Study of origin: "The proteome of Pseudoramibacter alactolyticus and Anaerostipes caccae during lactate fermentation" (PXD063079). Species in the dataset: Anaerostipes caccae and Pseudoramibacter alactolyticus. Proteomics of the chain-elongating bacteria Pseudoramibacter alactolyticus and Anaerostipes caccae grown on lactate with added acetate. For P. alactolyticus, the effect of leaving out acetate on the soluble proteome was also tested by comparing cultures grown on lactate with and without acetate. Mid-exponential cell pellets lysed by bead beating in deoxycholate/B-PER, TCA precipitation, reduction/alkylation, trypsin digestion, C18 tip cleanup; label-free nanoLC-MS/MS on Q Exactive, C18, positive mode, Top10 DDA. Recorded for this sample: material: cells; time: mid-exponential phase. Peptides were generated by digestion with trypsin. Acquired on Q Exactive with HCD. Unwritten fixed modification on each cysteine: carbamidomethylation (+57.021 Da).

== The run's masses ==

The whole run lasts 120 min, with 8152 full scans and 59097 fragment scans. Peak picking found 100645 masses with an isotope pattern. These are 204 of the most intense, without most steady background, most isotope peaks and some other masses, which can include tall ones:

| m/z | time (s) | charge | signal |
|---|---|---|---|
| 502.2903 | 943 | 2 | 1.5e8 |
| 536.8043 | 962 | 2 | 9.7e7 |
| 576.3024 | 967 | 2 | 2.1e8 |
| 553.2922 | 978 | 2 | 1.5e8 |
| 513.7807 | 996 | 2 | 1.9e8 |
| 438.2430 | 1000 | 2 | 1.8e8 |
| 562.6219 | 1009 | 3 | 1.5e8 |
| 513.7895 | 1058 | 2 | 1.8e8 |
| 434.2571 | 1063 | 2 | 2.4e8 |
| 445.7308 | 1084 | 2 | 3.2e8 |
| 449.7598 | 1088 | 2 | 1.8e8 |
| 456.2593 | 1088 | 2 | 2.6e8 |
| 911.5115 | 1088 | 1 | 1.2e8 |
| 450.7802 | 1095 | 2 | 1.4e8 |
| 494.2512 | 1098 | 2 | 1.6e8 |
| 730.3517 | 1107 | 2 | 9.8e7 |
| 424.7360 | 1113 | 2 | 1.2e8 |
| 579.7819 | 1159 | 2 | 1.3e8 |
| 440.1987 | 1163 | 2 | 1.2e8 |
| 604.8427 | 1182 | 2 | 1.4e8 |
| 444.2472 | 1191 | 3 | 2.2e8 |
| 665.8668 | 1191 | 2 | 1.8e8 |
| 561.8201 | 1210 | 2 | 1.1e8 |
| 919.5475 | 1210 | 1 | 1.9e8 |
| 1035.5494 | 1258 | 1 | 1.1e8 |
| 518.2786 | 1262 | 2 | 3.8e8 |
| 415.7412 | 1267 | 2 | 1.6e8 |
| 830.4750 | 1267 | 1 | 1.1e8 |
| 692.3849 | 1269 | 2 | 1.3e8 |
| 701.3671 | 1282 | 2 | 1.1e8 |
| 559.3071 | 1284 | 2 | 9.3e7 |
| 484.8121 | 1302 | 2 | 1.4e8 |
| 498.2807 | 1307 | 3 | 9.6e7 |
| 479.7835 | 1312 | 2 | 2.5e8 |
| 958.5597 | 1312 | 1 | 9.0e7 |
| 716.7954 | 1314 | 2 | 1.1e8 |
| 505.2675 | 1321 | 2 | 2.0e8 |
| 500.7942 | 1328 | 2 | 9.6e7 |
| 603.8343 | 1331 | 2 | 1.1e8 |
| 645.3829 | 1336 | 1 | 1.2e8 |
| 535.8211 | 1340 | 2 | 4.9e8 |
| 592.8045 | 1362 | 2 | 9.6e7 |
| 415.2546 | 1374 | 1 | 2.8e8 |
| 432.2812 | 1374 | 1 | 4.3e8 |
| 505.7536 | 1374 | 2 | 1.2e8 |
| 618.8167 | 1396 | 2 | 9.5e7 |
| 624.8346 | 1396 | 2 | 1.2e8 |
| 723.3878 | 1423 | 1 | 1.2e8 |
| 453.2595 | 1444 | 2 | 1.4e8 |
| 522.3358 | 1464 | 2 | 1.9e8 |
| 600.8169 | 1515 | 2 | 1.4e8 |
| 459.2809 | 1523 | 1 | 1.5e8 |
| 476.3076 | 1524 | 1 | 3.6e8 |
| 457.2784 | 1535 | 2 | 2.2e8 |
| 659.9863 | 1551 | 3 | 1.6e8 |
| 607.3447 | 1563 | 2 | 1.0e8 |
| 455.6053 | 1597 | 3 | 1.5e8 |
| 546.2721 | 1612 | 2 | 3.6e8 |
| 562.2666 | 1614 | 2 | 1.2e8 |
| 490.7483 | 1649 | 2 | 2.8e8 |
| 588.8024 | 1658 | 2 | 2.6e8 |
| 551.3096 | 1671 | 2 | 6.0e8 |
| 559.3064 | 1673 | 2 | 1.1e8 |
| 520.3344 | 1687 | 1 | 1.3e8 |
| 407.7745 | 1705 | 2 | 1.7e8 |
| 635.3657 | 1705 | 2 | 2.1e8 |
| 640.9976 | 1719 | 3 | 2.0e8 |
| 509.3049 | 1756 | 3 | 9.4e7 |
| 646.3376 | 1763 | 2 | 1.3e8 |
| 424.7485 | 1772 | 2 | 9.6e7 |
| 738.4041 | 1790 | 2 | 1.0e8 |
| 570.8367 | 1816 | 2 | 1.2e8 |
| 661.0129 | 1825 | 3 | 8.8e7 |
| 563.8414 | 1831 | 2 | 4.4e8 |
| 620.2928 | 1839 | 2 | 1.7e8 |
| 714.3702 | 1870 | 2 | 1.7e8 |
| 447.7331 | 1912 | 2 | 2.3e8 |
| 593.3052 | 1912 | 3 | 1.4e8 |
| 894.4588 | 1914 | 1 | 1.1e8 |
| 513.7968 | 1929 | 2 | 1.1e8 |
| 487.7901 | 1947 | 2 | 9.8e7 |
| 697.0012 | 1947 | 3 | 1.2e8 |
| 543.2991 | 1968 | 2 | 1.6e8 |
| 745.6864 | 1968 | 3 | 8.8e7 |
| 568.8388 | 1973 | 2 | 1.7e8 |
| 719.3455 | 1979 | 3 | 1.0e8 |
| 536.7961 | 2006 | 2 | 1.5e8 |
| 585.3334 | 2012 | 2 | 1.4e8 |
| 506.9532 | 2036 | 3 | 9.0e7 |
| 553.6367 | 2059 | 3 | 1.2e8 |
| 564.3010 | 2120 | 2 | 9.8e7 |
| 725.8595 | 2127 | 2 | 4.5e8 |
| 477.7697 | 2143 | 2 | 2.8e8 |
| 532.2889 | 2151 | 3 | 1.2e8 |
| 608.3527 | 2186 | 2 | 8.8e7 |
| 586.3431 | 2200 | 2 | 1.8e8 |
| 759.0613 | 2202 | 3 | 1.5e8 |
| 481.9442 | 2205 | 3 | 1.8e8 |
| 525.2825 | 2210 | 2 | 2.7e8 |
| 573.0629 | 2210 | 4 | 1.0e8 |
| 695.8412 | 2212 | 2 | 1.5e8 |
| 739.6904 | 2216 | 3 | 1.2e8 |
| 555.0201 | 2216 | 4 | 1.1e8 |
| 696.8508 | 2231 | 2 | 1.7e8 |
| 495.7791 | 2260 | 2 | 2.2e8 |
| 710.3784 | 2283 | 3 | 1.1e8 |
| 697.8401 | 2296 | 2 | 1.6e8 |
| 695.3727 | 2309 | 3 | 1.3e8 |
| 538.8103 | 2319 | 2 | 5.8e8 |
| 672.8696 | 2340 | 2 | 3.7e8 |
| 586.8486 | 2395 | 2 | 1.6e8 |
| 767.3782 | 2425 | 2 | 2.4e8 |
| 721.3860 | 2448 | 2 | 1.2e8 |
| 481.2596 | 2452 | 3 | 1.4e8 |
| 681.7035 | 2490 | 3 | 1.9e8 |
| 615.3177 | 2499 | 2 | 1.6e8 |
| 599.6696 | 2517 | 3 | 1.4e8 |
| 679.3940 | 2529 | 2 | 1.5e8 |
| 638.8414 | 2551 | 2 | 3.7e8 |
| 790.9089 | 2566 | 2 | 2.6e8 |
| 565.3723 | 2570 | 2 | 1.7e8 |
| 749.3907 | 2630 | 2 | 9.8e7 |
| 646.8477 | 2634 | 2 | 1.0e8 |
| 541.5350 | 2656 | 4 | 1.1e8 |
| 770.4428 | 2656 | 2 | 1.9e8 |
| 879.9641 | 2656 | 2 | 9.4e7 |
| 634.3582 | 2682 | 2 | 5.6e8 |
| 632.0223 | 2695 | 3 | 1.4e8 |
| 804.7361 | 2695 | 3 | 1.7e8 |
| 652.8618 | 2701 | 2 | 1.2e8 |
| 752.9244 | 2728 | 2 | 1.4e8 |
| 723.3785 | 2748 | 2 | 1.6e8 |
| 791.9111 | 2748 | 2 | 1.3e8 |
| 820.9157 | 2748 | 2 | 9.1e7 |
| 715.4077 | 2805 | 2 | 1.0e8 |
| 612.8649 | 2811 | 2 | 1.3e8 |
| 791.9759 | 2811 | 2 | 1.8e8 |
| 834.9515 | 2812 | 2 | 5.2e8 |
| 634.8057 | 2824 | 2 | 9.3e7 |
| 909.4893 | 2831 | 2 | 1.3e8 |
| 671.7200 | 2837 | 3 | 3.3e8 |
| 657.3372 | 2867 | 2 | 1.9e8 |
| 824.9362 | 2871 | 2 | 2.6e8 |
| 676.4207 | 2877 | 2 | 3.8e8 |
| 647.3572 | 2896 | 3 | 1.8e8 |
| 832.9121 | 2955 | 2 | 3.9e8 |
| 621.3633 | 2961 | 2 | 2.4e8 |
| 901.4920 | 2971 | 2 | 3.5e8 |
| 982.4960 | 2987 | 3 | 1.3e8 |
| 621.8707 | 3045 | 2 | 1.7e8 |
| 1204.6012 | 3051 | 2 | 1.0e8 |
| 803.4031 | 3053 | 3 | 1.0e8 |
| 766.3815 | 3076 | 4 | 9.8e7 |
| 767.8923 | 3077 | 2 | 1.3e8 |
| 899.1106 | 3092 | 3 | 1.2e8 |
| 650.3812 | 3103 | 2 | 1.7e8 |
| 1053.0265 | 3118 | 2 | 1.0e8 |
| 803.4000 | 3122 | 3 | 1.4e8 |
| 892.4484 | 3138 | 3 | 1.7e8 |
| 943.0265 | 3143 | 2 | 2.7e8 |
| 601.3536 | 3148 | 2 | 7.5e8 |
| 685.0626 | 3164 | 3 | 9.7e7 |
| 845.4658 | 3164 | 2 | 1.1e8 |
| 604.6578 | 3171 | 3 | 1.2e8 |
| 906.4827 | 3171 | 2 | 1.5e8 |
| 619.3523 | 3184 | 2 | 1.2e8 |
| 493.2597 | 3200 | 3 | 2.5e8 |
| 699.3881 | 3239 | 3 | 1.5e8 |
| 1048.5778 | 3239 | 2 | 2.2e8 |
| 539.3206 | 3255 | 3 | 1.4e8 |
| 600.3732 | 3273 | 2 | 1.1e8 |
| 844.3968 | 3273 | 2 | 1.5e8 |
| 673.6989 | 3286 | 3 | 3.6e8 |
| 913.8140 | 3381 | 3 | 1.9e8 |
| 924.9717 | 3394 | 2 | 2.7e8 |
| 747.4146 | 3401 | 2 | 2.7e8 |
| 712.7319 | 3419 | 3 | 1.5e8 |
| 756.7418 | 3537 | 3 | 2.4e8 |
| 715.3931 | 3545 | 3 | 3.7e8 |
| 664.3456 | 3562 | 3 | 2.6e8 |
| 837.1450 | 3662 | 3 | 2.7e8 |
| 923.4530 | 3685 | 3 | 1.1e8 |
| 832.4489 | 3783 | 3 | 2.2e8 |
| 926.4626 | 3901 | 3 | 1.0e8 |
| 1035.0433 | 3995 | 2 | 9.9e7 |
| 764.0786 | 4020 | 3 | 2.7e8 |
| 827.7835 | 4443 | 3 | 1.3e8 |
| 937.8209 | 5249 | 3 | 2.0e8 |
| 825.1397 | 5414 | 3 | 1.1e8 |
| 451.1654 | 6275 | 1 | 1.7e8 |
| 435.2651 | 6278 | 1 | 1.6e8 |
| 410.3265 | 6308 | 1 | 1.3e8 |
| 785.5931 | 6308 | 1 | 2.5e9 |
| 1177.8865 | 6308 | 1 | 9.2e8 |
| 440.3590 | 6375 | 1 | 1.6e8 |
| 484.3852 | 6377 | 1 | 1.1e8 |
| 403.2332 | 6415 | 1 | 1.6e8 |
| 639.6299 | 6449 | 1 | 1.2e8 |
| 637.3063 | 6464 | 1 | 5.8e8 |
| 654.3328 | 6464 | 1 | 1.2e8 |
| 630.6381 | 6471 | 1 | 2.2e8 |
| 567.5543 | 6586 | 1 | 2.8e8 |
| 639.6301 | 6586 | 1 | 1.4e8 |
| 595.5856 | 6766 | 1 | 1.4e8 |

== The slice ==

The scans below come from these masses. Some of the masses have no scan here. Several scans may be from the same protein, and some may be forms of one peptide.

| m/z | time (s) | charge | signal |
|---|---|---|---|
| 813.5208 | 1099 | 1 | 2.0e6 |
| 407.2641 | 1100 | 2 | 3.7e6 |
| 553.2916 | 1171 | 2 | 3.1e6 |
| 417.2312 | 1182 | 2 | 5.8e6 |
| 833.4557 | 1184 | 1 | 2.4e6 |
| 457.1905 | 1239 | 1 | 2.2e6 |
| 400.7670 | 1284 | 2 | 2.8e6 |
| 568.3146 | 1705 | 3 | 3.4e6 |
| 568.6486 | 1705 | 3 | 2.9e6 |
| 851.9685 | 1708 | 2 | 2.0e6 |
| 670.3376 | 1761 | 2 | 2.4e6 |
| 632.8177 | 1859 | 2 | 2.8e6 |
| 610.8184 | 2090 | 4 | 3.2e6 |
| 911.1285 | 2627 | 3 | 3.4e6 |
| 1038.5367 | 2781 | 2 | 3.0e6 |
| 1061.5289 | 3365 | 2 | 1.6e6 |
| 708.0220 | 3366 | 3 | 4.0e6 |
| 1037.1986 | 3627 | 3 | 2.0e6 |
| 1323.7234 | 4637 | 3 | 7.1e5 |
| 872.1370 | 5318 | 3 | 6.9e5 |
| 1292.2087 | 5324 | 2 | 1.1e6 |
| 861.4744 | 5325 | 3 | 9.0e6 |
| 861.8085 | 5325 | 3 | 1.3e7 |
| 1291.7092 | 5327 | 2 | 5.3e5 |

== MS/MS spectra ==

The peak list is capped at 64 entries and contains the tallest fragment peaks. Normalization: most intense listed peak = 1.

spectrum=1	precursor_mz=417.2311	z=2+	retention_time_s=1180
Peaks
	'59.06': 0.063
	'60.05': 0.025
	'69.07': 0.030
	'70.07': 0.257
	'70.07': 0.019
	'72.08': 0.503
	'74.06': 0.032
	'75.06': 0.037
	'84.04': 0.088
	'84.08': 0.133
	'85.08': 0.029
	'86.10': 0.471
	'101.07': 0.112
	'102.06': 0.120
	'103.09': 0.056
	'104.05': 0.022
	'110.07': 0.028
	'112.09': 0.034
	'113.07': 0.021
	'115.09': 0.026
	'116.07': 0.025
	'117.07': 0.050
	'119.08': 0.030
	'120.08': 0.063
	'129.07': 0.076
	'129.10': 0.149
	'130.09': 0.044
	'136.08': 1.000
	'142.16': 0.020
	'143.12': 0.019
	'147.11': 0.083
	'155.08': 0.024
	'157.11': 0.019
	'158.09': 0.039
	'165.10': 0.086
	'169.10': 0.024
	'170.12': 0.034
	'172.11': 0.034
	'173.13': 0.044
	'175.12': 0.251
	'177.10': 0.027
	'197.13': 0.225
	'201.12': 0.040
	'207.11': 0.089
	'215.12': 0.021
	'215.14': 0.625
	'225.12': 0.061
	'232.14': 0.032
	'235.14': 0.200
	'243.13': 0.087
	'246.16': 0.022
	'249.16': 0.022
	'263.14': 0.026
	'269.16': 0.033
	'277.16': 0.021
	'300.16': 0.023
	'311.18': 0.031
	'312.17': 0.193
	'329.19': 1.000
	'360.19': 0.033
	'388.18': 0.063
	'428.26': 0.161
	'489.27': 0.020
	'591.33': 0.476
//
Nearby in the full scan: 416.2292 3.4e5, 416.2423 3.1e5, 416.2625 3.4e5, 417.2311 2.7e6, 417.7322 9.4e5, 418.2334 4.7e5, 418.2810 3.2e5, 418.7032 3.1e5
Assignment: EIYVPGR
Est. probability: 99%
Protein: Leucine--tRNA ligase (leuS, B0MC69, Anaerostipes caccae)
Marked peaks: 70.07 -> immonium P, 72.08 -> immonium V, 84.04 -> immonium E-18, 86.10 -> immonium L/I, 102.06 -> a1, 112.09 -> immonium R-17, 136.08 -> immonium Y, 155.08 -> PG internal, 157.11 -> y1-18, 158.09 -> y1-17, 175.12 -> y1, 197.13 -> VP internal, 215.14 -> a2, 225.12 -> b2-18, 232.14 -> y2, 235.14 -> YV-28 internal, 243.13 -> b2, 249.16 -> IY-28 internal, 263.14 -> YV internal, 277.16 -> IY internal, 311.18 -> y3-18, 312.17 -> y3-17, 329.19 -> y3, 360.19 -> YVP internal, 388.18 -> b3-18, 428.26 -> y4, 591.33 -> y5

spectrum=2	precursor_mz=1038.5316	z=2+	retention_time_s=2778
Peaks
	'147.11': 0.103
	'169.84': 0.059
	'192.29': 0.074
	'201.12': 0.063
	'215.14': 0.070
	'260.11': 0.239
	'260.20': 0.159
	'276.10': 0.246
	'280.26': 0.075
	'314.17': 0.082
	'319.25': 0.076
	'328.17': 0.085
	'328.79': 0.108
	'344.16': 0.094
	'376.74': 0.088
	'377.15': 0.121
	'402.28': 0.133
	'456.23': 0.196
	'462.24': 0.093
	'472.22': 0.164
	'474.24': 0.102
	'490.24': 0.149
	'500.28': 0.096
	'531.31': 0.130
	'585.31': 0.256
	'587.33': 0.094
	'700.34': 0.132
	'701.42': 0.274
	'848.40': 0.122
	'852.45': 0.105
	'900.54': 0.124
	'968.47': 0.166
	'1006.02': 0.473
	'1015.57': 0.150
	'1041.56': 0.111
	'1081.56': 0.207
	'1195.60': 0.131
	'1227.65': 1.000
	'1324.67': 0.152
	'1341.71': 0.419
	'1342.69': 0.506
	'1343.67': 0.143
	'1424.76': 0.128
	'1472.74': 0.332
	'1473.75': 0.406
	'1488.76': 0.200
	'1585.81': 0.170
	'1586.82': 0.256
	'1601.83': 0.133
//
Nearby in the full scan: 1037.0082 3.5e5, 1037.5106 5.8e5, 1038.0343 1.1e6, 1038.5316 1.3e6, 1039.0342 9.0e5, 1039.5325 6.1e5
Assignment: no reliable match

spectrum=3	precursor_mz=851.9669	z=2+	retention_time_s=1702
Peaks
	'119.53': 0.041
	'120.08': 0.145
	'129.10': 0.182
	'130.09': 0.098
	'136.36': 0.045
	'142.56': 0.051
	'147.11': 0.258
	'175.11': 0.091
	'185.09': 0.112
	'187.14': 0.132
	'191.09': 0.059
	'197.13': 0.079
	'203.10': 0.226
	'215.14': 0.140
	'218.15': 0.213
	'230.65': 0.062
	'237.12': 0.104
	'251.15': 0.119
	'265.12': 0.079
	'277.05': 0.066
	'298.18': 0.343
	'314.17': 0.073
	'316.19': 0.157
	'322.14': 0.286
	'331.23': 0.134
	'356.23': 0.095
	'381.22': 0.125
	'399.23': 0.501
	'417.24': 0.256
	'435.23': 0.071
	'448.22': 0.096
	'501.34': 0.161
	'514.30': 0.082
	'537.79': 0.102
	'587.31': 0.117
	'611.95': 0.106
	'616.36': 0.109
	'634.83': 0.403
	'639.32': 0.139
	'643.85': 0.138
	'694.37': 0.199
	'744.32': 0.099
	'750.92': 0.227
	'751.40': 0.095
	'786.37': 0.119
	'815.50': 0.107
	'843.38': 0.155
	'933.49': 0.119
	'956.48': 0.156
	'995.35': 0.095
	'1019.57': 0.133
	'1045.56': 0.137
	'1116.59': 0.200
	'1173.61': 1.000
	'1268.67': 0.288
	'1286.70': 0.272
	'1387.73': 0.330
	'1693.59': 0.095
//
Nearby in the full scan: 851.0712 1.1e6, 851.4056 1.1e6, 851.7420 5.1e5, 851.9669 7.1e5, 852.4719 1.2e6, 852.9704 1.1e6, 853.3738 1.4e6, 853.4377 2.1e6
Assignment: TTITIGADDAKDAVIAK
Est. probability: 99%
Protein: Leucine--tRNA ligase (leuS, B0MC69, Anaerostipes caccae)
Marked peaks: 129.10 -> y1-18, 130.09 -> y1-17, 147.11 -> y1, 175.11 -> a2, 185.09 -> b2-18, 187.14 -> TI-28 internal, 197.13 -> TI-18 internal, 203.10 -> b2, 215.14 -> TI internal, 218.15 -> y2, 298.18 -> b3-18, 316.19 -> b3, 331.23 -> y3, 399.23 -> b4-18, 417.24 -> b4, 501.34 -> y5, 587.31 -> y12^2, 616.36 -> y6, 643.85 -> y13^2, 694.37 -> y14^2, 750.92 -> y15^2, 815.50 -> y8, 1045.56 -> y10, 1116.59 -> y11, 1173.61 -> y12, 1286.70 -> y13, 1387.73 -> y14

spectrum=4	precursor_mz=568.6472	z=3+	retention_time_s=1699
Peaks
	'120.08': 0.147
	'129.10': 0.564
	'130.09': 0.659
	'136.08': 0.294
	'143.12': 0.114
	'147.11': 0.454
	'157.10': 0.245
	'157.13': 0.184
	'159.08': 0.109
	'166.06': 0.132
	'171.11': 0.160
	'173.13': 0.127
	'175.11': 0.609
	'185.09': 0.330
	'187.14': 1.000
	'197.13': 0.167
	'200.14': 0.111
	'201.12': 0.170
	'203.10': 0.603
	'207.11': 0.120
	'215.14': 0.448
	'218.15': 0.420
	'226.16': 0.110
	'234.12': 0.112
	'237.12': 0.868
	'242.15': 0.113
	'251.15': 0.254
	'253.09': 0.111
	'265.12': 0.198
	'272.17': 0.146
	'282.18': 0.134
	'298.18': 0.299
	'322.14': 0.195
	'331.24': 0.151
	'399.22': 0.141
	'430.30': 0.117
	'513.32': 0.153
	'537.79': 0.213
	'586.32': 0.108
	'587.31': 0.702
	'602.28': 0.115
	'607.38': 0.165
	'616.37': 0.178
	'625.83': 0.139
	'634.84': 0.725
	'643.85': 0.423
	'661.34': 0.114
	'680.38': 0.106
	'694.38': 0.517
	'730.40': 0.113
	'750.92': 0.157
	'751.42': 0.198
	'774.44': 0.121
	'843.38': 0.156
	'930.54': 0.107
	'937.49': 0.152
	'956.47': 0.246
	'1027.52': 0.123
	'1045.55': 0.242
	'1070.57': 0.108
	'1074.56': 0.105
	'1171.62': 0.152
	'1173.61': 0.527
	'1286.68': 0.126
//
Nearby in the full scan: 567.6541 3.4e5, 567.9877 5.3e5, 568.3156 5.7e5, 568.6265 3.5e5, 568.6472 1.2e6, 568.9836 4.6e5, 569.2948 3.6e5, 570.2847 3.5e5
Assignment: TTITIGADDAKDAVIAK picked at isotope +1
Est. probability: 99%
Protein: Leucine--tRNA ligase (leuS, B0MC69, Anaerostipes caccae)
Marked peaks: 129.10 -> y1-18, 130.09 -> y1-17, 143.12 -> IG-28 internal, 147.11 -> y1, 171.11 -> IG internal, 175.11 -> a2, 185.09 -> b2-18, 187.14 -> TI-28 internal, 197.13 -> TI-18 internal, 200.14 -> y2-18, 201.12 -> y2-17, 203.10 -> b2, 215.14 -> TI internal, 218.15 -> y2, 242.15 -> IGA internal, 298.18 -> b3-18, 331.24 -> y3, 399.22 -> b4-18, 430.30 -> y4, 587.31 -> y12^2, 616.37 -> y6, 643.85 -> y13^2, 694.38 -> y14^2, 750.92 -> y15^2, 751.42 -> y15^2 isotope, 930.54 -> y9, 1045.55 -> y10, 1173.61 -> y12, 1286.68 -> y13

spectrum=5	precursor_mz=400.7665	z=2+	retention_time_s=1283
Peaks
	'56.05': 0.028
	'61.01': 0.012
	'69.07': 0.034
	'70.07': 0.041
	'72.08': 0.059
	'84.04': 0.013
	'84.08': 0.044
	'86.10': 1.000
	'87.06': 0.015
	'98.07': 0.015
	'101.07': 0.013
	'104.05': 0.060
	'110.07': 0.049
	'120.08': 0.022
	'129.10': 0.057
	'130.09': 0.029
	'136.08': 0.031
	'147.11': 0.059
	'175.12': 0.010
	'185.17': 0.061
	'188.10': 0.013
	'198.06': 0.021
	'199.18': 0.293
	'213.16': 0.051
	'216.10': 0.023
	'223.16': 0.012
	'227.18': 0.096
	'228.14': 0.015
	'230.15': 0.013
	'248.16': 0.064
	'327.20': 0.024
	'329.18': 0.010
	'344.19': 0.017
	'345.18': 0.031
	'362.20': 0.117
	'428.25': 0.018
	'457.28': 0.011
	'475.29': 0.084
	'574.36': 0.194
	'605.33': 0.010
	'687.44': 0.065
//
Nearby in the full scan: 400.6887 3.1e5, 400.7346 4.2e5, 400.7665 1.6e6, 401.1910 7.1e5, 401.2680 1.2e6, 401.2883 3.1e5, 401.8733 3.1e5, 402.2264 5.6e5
Assignment: ILVINTK
Est. probability: 99%
Protein: Small ribosomal subunit protein bS20 (rpsT, B0MCH1, Anaerostipes caccae)
Marked peaks: 72.08 -> immonium V, 84.08 -> immonium K-17, 86.10 -> immonium L/I, 87.06 -> immonium N, 129.10 -> y1-18, 130.09 -> y1-17, 147.11 -> y1, 185.17 -> LV-28 internal, 188.10 -> NT-28 internal, 199.18 -> a2, 213.16 -> LV internal, 216.10 -> NT internal, 227.18 -> b2, 228.14 -> IN internal, 230.15 -> y2-18, 248.16 -> y2, 327.20 -> VIN internal, 329.18 -> INT internal, 344.19 -> y3-18, 345.18 -> y3-17, 362.20 -> y3, 428.25 -> VINT internal, 457.28 -> y4-18, 475.29 -> y4, 574.36 -> y5, 687.44 -> y6

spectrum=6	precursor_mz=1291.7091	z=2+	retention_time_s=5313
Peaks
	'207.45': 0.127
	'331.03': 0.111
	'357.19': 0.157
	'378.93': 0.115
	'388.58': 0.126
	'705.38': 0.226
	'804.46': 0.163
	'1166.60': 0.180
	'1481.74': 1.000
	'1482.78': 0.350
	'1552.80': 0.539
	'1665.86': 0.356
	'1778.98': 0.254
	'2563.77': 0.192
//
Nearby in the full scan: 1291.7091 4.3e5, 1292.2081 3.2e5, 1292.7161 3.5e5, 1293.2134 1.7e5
Assignment: TLETFIVLLAPFAPHISEELWR
Est. probability: 90%
Protein: Leucine--tRNA ligase (leuS, B0MC69, Anaerostipes caccae)
Marked peaks: 705.38 -> b6, 804.46 -> b7, 1166.60 -> y9, 1481.74 -> y12, 1552.80 -> y13, 1665.86 -> y14, 1778.98 -> y15

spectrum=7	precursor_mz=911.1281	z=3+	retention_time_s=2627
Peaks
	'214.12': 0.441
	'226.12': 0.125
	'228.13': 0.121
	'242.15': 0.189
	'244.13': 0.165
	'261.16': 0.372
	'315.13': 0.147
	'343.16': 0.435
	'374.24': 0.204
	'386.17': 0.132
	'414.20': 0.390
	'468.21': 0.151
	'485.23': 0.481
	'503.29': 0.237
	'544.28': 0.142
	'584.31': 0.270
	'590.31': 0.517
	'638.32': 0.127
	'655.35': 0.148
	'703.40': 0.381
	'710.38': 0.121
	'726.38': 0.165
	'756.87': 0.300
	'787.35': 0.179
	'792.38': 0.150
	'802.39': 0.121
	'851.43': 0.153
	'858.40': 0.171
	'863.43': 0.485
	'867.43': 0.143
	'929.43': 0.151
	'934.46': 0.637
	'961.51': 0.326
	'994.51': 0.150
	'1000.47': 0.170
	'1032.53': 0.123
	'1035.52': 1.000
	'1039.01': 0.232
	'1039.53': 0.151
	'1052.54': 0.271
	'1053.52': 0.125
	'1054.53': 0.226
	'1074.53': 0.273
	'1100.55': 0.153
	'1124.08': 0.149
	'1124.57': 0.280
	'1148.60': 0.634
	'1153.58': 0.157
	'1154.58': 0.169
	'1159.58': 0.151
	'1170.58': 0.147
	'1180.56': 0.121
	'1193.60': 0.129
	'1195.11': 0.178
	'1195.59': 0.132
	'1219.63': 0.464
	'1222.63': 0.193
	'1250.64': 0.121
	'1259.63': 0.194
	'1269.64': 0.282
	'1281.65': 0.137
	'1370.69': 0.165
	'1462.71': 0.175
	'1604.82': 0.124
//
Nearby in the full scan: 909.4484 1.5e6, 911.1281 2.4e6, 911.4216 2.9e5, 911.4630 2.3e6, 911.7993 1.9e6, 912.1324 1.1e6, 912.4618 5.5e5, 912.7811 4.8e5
Assignment: NVEAAVAAGDKTAANEALTACISEINK
Est. probability: 99%
Protein: Small ribosomal subunit protein bS20 (rpsT, B0MCH1, Anaerostipes caccae)
Marked peaks: 214.12 -> b2, 228.13 -> IN internal, 242.15 -> AAV internal, 244.13 -> y2-17, 261.16 -> y2, 315.13 -> ANE internal, 343.16 -> b3, 374.24 -> y3, 386.17 -> AANE internal, 414.20 -> b4, 468.21 -> b5-17, 485.23 -> b5, 503.29 -> y4, 584.31 -> b6, 590.31 -> y5, 638.32 -> b7-17, 655.35 -> b7, 703.40 -> y6, 726.38 -> b8, 756.87 -> b16^2, 792.38 -> b17^2, 863.43 -> y7, 934.46 -> y8, 994.51 -> y19-18^2, 1035.52 -> y9, 1039.01 -> y20^2, 1074.53 -> y21^2, 1124.08 -> y22^2, 1148.60 -> y10, 1159.58 -> y23^2, 1170.58 -> b24-18^2, 1195.11 -> y24^2, 1219.63 -> y11, 1250.64 -> y25-18^2, 1259.63 -> y25^2, 1269.64 -> b14, 1462.71 -> y13, 1604.82 -> y15

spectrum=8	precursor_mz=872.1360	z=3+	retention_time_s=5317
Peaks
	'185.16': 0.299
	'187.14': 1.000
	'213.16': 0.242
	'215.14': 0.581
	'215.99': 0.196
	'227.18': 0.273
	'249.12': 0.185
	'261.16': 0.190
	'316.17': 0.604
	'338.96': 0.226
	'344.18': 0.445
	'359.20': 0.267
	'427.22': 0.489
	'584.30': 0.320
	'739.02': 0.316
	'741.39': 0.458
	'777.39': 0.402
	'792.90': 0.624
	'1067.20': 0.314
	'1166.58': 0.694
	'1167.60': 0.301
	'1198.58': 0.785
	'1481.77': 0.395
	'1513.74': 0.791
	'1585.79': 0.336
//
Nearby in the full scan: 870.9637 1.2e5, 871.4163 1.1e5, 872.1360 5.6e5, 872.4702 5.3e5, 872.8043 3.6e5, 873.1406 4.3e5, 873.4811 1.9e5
Assignment: TLETFIVLLAPFAPHISEELW(diox)R
Est. probability: 30%
Protein: Leucine--tRNA ligase (leuS, B0MC69, Anaerostipes caccae), if the peptide is right
Marked peaks: 185.16 -> IV-28 internal, 187.14 -> a2, 213.16 -> IV internal, 215.14 -> b2, 227.18 -> LL internal, 249.12 -> TF internal, 261.16 -> FI internal, 316.17 -> APF internal, 344.18 -> b3, 427.22 -> b4-18, 792.90 -> y13^2, 1198.58 -> y9, 1513.74 -> y12

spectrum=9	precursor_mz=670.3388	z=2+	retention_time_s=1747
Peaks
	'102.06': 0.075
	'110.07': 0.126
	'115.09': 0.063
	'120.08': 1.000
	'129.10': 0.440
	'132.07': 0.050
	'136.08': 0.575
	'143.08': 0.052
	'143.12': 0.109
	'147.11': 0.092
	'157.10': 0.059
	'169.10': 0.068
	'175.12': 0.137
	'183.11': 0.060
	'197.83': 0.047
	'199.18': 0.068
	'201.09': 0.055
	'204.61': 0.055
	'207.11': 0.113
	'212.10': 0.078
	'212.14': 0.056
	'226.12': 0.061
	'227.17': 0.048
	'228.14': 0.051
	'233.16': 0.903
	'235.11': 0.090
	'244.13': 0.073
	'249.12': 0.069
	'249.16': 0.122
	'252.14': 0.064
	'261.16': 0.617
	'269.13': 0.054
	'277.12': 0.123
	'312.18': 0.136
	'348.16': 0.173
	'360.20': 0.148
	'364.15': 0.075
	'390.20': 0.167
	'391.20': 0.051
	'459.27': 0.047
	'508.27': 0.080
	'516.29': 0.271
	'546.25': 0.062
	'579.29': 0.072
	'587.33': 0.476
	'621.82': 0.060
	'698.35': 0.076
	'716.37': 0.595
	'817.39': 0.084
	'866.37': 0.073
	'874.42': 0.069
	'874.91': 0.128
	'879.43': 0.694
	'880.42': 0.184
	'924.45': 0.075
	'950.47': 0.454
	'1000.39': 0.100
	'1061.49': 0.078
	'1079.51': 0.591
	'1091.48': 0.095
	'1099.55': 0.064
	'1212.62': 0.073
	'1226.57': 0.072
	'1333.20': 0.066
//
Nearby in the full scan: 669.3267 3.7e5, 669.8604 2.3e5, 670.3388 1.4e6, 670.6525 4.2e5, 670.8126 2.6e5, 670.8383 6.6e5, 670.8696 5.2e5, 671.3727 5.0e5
Assignment: LFEAYEAGVANR
Est. probability: 99%
Protein: DAK2 domain protein (ANACAC_02144, B0MFP5, Anaerostipes caccae)
Marked peaks: 102.06 -> immonium E, 120.08 -> immonium F, 129.10 -> GV-28 internal, 136.08 -> immonium Y, 157.10 -> GV internal, 175.12 -> y1, 201.09 -> EA internal, 207.11 -> AY-28 internal, 228.14 -> AGV internal, 233.16 -> a2, 235.11 -> AY internal, 249.12 -> FE-28 internal, 261.16 -> b2, 277.12 -> FE internal, 348.16 -> FEA internal, 360.20 -> y3, 364.15 -> EAY internal, 390.20 -> b3, 459.27 -> y4, 516.29 -> y5, 587.33 -> y6, 716.37 -> y7, 879.43 -> y8, 950.47 -> y9, 1079.51 -> y10

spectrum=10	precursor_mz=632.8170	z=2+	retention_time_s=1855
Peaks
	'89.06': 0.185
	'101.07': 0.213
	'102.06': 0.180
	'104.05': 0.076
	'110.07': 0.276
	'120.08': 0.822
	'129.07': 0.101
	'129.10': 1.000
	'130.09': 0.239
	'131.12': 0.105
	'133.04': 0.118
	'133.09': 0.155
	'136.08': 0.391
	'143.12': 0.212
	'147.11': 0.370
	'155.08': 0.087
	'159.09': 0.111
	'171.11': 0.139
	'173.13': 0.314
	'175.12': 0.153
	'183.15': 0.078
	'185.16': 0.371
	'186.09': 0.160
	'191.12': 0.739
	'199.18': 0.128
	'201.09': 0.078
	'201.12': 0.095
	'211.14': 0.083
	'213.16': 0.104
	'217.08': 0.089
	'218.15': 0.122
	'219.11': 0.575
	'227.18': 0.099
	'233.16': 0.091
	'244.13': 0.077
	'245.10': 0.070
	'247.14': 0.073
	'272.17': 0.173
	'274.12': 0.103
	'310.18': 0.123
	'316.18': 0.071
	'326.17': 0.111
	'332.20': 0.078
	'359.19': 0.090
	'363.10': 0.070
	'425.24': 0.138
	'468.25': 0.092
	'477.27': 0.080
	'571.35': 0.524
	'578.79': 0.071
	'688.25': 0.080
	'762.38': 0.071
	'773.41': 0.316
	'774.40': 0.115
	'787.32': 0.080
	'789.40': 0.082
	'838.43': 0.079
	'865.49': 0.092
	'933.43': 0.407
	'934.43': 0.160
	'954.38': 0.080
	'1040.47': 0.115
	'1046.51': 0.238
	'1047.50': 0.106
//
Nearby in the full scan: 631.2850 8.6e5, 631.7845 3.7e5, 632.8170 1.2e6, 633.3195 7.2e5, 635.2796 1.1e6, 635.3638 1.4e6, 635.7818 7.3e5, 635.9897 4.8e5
Assignment: AFICSDPDLVK
Est. probability: 99%
Protein: Lactaldehyde reductase (fucO, B0MFC1, Anaerostipes caccae)
Marked peaks: 120.08 -> immonium F, 129.10 -> y1-18, 130.09 -> y1-17, 133.04 -> immonium C(cam), 147.11 -> y1, 191.12 -> a2, 219.11 -> b2, 326.17 -> PDL internal, 332.20 -> b3, 363.10 -> CSD internal, 425.24 -> PDLV internal, 571.35 -> y5, 773.41 -> y7, 933.43 -> y8, 1046.51 -> y9

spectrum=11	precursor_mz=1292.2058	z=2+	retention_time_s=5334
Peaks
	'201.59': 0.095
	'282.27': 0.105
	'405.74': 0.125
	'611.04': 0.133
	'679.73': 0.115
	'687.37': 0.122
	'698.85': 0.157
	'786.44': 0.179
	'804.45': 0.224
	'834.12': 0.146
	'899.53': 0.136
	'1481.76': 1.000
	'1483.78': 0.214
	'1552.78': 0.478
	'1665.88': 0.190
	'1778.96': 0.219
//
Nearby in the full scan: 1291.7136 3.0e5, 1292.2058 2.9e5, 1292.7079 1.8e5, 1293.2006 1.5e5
Assignment: TLETFIVLLAPFAPHISEELWR picked at isotope +1
Est. probability: 60%
Protein: Leucine--tRNA ligase (leuS, B0MC69, Anaerostipes caccae), if the peptide is right
Marked peaks: 687.37 -> b6-18, 786.44 -> b7-18, 804.45 -> b7, 899.53 -> b8-18, 1481.76 -> y12, 1552.78 -> y13, 1665.88 -> y14, 1778.96 -> y15

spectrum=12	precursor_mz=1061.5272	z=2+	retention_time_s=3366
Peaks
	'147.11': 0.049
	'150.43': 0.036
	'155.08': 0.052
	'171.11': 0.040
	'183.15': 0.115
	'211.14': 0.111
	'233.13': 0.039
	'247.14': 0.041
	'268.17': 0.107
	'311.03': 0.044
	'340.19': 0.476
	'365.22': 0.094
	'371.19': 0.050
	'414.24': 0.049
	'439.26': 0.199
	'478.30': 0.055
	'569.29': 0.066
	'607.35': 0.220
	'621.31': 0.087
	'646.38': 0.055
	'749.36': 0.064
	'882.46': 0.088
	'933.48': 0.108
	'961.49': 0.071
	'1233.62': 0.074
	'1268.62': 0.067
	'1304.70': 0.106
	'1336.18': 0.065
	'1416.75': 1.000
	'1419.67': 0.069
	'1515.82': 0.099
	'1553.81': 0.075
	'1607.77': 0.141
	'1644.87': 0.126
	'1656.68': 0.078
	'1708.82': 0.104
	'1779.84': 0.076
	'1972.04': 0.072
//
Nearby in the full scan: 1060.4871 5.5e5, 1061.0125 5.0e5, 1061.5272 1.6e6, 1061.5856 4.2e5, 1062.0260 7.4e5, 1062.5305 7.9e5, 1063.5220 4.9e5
Assignment: GLTAATGMDALTHAIEGYTTK
Est. probability: 90%
Protein: Lactaldehyde reductase (fucO, B0MFC1, Anaerostipes caccae)
Marked peaks: 147.11 -> y1, 171.11 -> b2, 414.24 -> b5, 569.29 -> y5, 882.46 -> y8, 1304.70 -> y12, 1607.77 -> y15, 1708.82 -> y16, 1779.84 -> y17

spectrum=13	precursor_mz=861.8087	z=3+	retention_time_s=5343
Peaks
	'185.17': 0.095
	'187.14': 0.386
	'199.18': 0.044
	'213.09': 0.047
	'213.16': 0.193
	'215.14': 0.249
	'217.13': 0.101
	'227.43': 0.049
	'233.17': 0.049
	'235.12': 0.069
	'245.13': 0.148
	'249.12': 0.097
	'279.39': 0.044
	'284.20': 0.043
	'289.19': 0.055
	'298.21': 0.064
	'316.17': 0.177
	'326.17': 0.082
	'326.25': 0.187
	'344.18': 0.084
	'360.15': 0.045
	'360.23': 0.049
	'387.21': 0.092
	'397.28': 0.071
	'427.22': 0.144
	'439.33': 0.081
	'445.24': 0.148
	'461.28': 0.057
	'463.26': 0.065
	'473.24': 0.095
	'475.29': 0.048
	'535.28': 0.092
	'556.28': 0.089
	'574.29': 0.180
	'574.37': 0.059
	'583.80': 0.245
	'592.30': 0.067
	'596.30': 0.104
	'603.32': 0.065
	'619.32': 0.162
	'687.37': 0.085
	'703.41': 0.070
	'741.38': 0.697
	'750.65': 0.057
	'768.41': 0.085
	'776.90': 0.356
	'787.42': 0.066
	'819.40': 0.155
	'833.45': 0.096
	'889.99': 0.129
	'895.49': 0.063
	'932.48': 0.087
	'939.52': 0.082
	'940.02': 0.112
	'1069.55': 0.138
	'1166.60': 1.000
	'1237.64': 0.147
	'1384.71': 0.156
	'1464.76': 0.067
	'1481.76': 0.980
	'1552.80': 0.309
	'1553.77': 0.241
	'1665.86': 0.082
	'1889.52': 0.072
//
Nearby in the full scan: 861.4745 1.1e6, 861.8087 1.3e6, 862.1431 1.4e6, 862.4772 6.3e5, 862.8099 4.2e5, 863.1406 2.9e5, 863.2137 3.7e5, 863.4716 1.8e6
Assignment: TLETFIVLLAPFAPHISEELWR picked at isotope +1
Est. probability: 99%
Protein: Leucine--tRNA ligase (leuS, B0MC69, Anaerostipes caccae)
Marked peaks: 185.17 -> IV-28 internal, 187.14 -> a2, 213.16 -> IV internal, 215.14 -> b2, 217.13 -> PF-28 internal, 235.12 -> PH internal, 245.13 -> PF internal, 249.12 -> TF internal, 298.21 -> LLA internal, 316.17 -> APF internal, 326.17 -> b3-18, 326.25 -> IVL internal, 344.18 -> b3, 360.23 -> FIV internal, 387.21 -> APFA internal, 397.28 -> VLLA internal, 427.22 -> b4-18, 439.33 -> IVLL internal, 445.24 -> b4, 461.28 -> TFIV internal, 535.28 -> y8^2, 574.29 -> b5-18, 583.80 -> y9^2, 592.30 -> b5, 603.32 -> y4, 619.32 -> y10^2, 687.37 -> b6-18, 741.38 -> y12^2, 776.90 -> y13^2, 819.40 -> y6, 833.45 -> y14^2, 889.99 -> y15^2, 932.48 -> y7, 939.52 -> y16^2, 940.02 -> y16^2 isotope, 1069.55 -> y8, 1166.60 -> y9, 1237.64 -> y10, 1384.71 -> y11, 1481.76 -> y12, 1552.80 -> y13, 1665.86 -> y14

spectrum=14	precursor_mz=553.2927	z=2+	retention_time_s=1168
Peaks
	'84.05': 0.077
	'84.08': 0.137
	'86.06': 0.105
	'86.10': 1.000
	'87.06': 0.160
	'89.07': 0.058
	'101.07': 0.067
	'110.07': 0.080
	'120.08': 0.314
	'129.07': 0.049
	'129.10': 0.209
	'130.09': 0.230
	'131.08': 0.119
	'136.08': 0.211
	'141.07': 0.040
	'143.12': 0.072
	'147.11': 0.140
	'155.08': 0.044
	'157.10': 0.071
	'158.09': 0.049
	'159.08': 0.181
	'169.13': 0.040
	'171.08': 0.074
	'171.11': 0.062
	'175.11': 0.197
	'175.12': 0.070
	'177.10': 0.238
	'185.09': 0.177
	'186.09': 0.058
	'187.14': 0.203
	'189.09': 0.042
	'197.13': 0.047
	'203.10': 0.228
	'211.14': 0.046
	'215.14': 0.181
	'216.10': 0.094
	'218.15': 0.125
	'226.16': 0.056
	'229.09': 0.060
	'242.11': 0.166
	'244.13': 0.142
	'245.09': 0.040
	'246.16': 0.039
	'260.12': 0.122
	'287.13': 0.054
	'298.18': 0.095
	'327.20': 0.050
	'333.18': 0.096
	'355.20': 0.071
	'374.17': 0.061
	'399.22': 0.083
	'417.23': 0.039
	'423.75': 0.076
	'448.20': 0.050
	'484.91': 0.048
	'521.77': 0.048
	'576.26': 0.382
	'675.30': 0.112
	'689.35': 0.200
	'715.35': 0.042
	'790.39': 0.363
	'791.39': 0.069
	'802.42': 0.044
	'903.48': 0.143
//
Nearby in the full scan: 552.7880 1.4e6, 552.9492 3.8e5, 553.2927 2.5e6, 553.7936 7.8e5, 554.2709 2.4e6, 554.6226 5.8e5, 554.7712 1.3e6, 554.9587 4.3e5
Relative to scan 3, the neutral mass is about 597.35 Da lighter. Shared peaks include scan 3's b2, b4, y1 and y2. Shifted by that mass: scan 3's y10 to 448.20 (y4 here), y12 to 576.26 (y6 here), y13 to 689.35 (y7 here), y14 to 790.39 (y8 here).
Assignment: TTITIGADDAK
Est. probability: 99%
Protein: Leucine--tRNA ligase (leuS, B0MC69, Anaerostipes caccae)
Marked peaks: 84.08 -> immonium K-17, 86.10 -> immonium L/I, 101.07 -> GA-28 internal, 129.07 -> GA internal, 129.10 -> y1-18, 130.09 -> y1-17, 143.12 -> IG-28 internal, 147.11 -> y1, 171.11 -> IG internal, 175.11 -> a2, 185.09 -> b2-18, 187.14 -> TI-28 internal, 197.13 -> TI-18 internal, 203.10 -> b2, 215.14 -> TI internal, 218.15 -> y2, 260.12 -> y5^2, 298.18 -> b3-18, 333.18 -> y3, 399.22 -> b4-18, 417.23 -> b4, 448.20 -> y4, 576.26 -> y6, 689.35 -> y7, 790.39 -> y8, 903.48 -> y9

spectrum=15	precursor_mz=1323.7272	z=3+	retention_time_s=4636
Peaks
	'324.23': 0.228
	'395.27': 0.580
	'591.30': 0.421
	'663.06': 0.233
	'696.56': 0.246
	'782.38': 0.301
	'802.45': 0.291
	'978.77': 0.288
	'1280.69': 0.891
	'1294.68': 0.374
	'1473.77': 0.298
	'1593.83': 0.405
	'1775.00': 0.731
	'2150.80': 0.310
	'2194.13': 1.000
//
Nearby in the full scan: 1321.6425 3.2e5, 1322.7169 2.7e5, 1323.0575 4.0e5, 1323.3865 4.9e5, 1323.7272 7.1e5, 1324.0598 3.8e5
Assignment: SLEGVAPTKNPSVPIIAVPTTAGTAAEVTINYVITDVEK picked at isotope +3
Est. probability: 60%
Protein: Lactaldehyde reductase (fucO, B0MFC1, Anaerostipes caccae), if the peptide is right
Marked peaks: 324.23 -> PII internal, 395.27 -> PIIA internal, 591.30 -> y5, 802.45 -> b16^2, 1280.69 -> b13, 1294.68 -> y11, 1473.77 -> b15-17, 1593.83 -> y14

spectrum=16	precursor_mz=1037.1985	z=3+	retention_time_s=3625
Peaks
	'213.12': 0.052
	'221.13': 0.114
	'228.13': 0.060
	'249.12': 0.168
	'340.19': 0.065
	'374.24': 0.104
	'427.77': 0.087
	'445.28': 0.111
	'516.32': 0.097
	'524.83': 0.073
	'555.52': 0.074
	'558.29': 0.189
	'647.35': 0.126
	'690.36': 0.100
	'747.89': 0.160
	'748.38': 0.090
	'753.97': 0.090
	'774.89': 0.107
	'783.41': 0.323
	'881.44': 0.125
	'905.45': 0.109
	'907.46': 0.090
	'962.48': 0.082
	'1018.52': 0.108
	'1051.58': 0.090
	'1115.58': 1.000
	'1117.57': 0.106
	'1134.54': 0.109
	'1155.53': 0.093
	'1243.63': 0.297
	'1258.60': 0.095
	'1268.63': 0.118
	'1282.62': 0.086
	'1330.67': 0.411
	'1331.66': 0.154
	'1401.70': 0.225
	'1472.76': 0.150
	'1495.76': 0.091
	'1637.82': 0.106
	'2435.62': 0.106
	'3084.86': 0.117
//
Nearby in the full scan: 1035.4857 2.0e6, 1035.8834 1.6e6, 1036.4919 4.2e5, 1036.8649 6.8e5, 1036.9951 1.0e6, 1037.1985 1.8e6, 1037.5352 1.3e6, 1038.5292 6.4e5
Assignment: TFIDGIHPAVESLNAAAASGAPLEEMAAGAVK picked at isotope +1
Est. probability: 85%
Also possible: TFIDGIHPAVESLN(deam)AAAASGAPLEEMAAGAVK (15%)
Protein: DAK2 domain protein (ANACAC_02144, B0MFP5, Anaerostipes caccae)
Marked peaks (best match): 221.13 -> a2, 228.13 -> LN internal, 249.12 -> b2, 340.19 -> PLE internal, 374.24 -> y4, 445.28 -> y5, 516.32 -> y6, 558.29 -> y11^2, 647.35 -> b6, 747.89 -> b14^2, 774.89 -> b15-17^2, 783.41 -> b15^2, 881.44 -> b8, 905.45 -> y9, 1018.52 -> y10, 1051.58 -> b10, 1115.58 -> y11, 1243.63 -> y13, 1330.67 -> y14, 1401.70 -> y15, 1472.76 -> y16, 1495.76 -> y31-17^2

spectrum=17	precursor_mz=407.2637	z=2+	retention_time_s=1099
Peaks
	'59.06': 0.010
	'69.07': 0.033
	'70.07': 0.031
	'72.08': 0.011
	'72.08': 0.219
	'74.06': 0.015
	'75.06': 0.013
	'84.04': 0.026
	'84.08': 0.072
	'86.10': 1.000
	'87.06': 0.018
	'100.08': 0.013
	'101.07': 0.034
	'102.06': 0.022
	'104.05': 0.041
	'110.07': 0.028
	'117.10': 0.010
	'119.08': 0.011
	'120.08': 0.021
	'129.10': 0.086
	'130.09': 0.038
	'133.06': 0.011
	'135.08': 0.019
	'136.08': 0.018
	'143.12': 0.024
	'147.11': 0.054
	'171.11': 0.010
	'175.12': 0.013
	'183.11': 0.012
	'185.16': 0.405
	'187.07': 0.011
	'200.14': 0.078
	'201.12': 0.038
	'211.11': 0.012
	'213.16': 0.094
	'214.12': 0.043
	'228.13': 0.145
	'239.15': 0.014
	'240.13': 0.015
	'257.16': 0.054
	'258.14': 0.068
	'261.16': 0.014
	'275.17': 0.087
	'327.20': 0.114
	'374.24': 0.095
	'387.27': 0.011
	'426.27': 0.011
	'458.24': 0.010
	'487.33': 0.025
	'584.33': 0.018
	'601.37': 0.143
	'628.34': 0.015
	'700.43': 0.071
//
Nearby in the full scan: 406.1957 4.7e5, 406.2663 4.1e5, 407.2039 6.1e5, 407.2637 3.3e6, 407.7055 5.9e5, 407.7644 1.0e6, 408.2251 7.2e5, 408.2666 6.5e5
Assignment: IVNIVQK
Est. probability: 99%
Protein: Leucine--tRNA ligase (leuS, B0MC69, Anaerostipes caccae)
Marked peaks: 72.08 -> immonium V, 84.04 -> immonium Q-17, 84.08 -> immonium K-17, 86.10 -> immonium L/I, 87.06 -> immonium N, 101.07 -> immonium Q, 129.10 -> y1-18, 130.09 -> y1-17, 147.11 -> y1, 185.16 -> a2, 200.14 -> NI-28 internal, 213.16 -> b2, 214.12 -> VN internal, 228.13 -> NI internal, 257.16 -> y2-18, 258.14 -> y2-17, 275.17 -> y2, 327.20 -> b3, 374.24 -> y3, 426.27 -> VNIV internal, 487.33 -> y4, 584.33 -> y5-17, 601.37 -> y5, 700.43 -> y6

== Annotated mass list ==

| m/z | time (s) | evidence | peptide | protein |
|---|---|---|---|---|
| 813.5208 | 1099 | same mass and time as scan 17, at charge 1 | IVNIVQK | leuS |
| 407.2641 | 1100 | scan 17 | IVNIVQK | leuS |
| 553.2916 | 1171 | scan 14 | TTITIGADDAK | leuS |
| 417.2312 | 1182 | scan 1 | EIYVPGR | leuS |
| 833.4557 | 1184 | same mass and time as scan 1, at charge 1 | EIYVPGR | leuS |
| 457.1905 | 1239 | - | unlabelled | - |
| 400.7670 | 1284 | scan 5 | ILVINTK | rpsT |
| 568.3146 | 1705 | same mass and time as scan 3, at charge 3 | TTITIGADDAKDAVIAK | leuS |
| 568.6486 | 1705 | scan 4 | TTITIGADDAKDAVIAK picked at isotope +1 | leuS |
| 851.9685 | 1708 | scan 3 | TTITIGADDAKDAVIAK | leuS |
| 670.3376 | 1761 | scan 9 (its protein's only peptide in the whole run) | LFEAYEAGVANR | DAK2 domain protein (B0MFP5) (rests on one peptide) |
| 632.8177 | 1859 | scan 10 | AFICSDPDLVK | fucO |
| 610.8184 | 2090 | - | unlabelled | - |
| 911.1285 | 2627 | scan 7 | NVEAAVAAGDKTAANEALTACISEINK | rpsT |
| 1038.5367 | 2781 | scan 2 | unlabelled | - |
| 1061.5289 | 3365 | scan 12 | GLTAATGMDALTHAIEGYTTK | fucO |
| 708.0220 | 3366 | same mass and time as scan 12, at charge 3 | GLTAATGMDALTHAIEGYTTK | fucO |
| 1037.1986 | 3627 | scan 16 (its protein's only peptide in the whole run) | TFIDGIHPAVESLNAAAASGAPLEEMAAGAVK picked at isotope +1 | DAK2 domain protein (B0MFP5) (rests on one peptide) |
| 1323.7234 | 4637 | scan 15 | SLEGVAPTKNPSVPIIAVPTTAGTAAEVTINYVITDVEK picked at isotope +3 (uncertain) | fucO, if the peptide is right |
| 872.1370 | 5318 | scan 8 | TLETFIVLLAPFAPHISEELW(diox)R (only a guess) | leuS, if the peptide is right |
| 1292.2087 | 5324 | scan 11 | TLETFIVLLAPFAPHISEELWR picked at isotope +1 (uncertain) | leuS, if the peptide is right |
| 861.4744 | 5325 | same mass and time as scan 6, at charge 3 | TLETFIVLLAPFAPHISEELWR | leuS |
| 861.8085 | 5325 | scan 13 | TLETFIVLLAPFAPHISEELWR picked at isotope +1 | leuS |
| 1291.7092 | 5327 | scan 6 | TLETFIVLLAPFAPHISEELWR | leuS |

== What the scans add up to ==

- Scans 1, 3, 4, 6, 13, 14 and 17: 5 peptides of Leucine--tRNA ligase (leuS, B0MC69, Anaerostipes caccae). These scans cover residues 702-723, 761-777 and 793-806 of its 806 residues. Scans 8 and 11 may belong here too.
- Scans 5 and 7: 2 peptides of Small ribosomal subunit protein bS20 (rpsT, B0MCH1, Anaerostipes caccae). These scans cover residues 40-46 and 63-89 of its 116 residues.
- Scans 9 and 16: 2 peptides of DAK2 domain protein (ANACAC_02144, B0MFP5, Anaerostipes caccae). These scans cover residues 107-118 and 127-158 of its 207 residues.
- Scans 10 and 12: 2 peptides of Lactaldehyde reductase (fucO, B0MFC1, Anaerostipes caccae). These scans cover residues 33-43 and 187-207 of its 382 residues. Scan 15 may belong here too.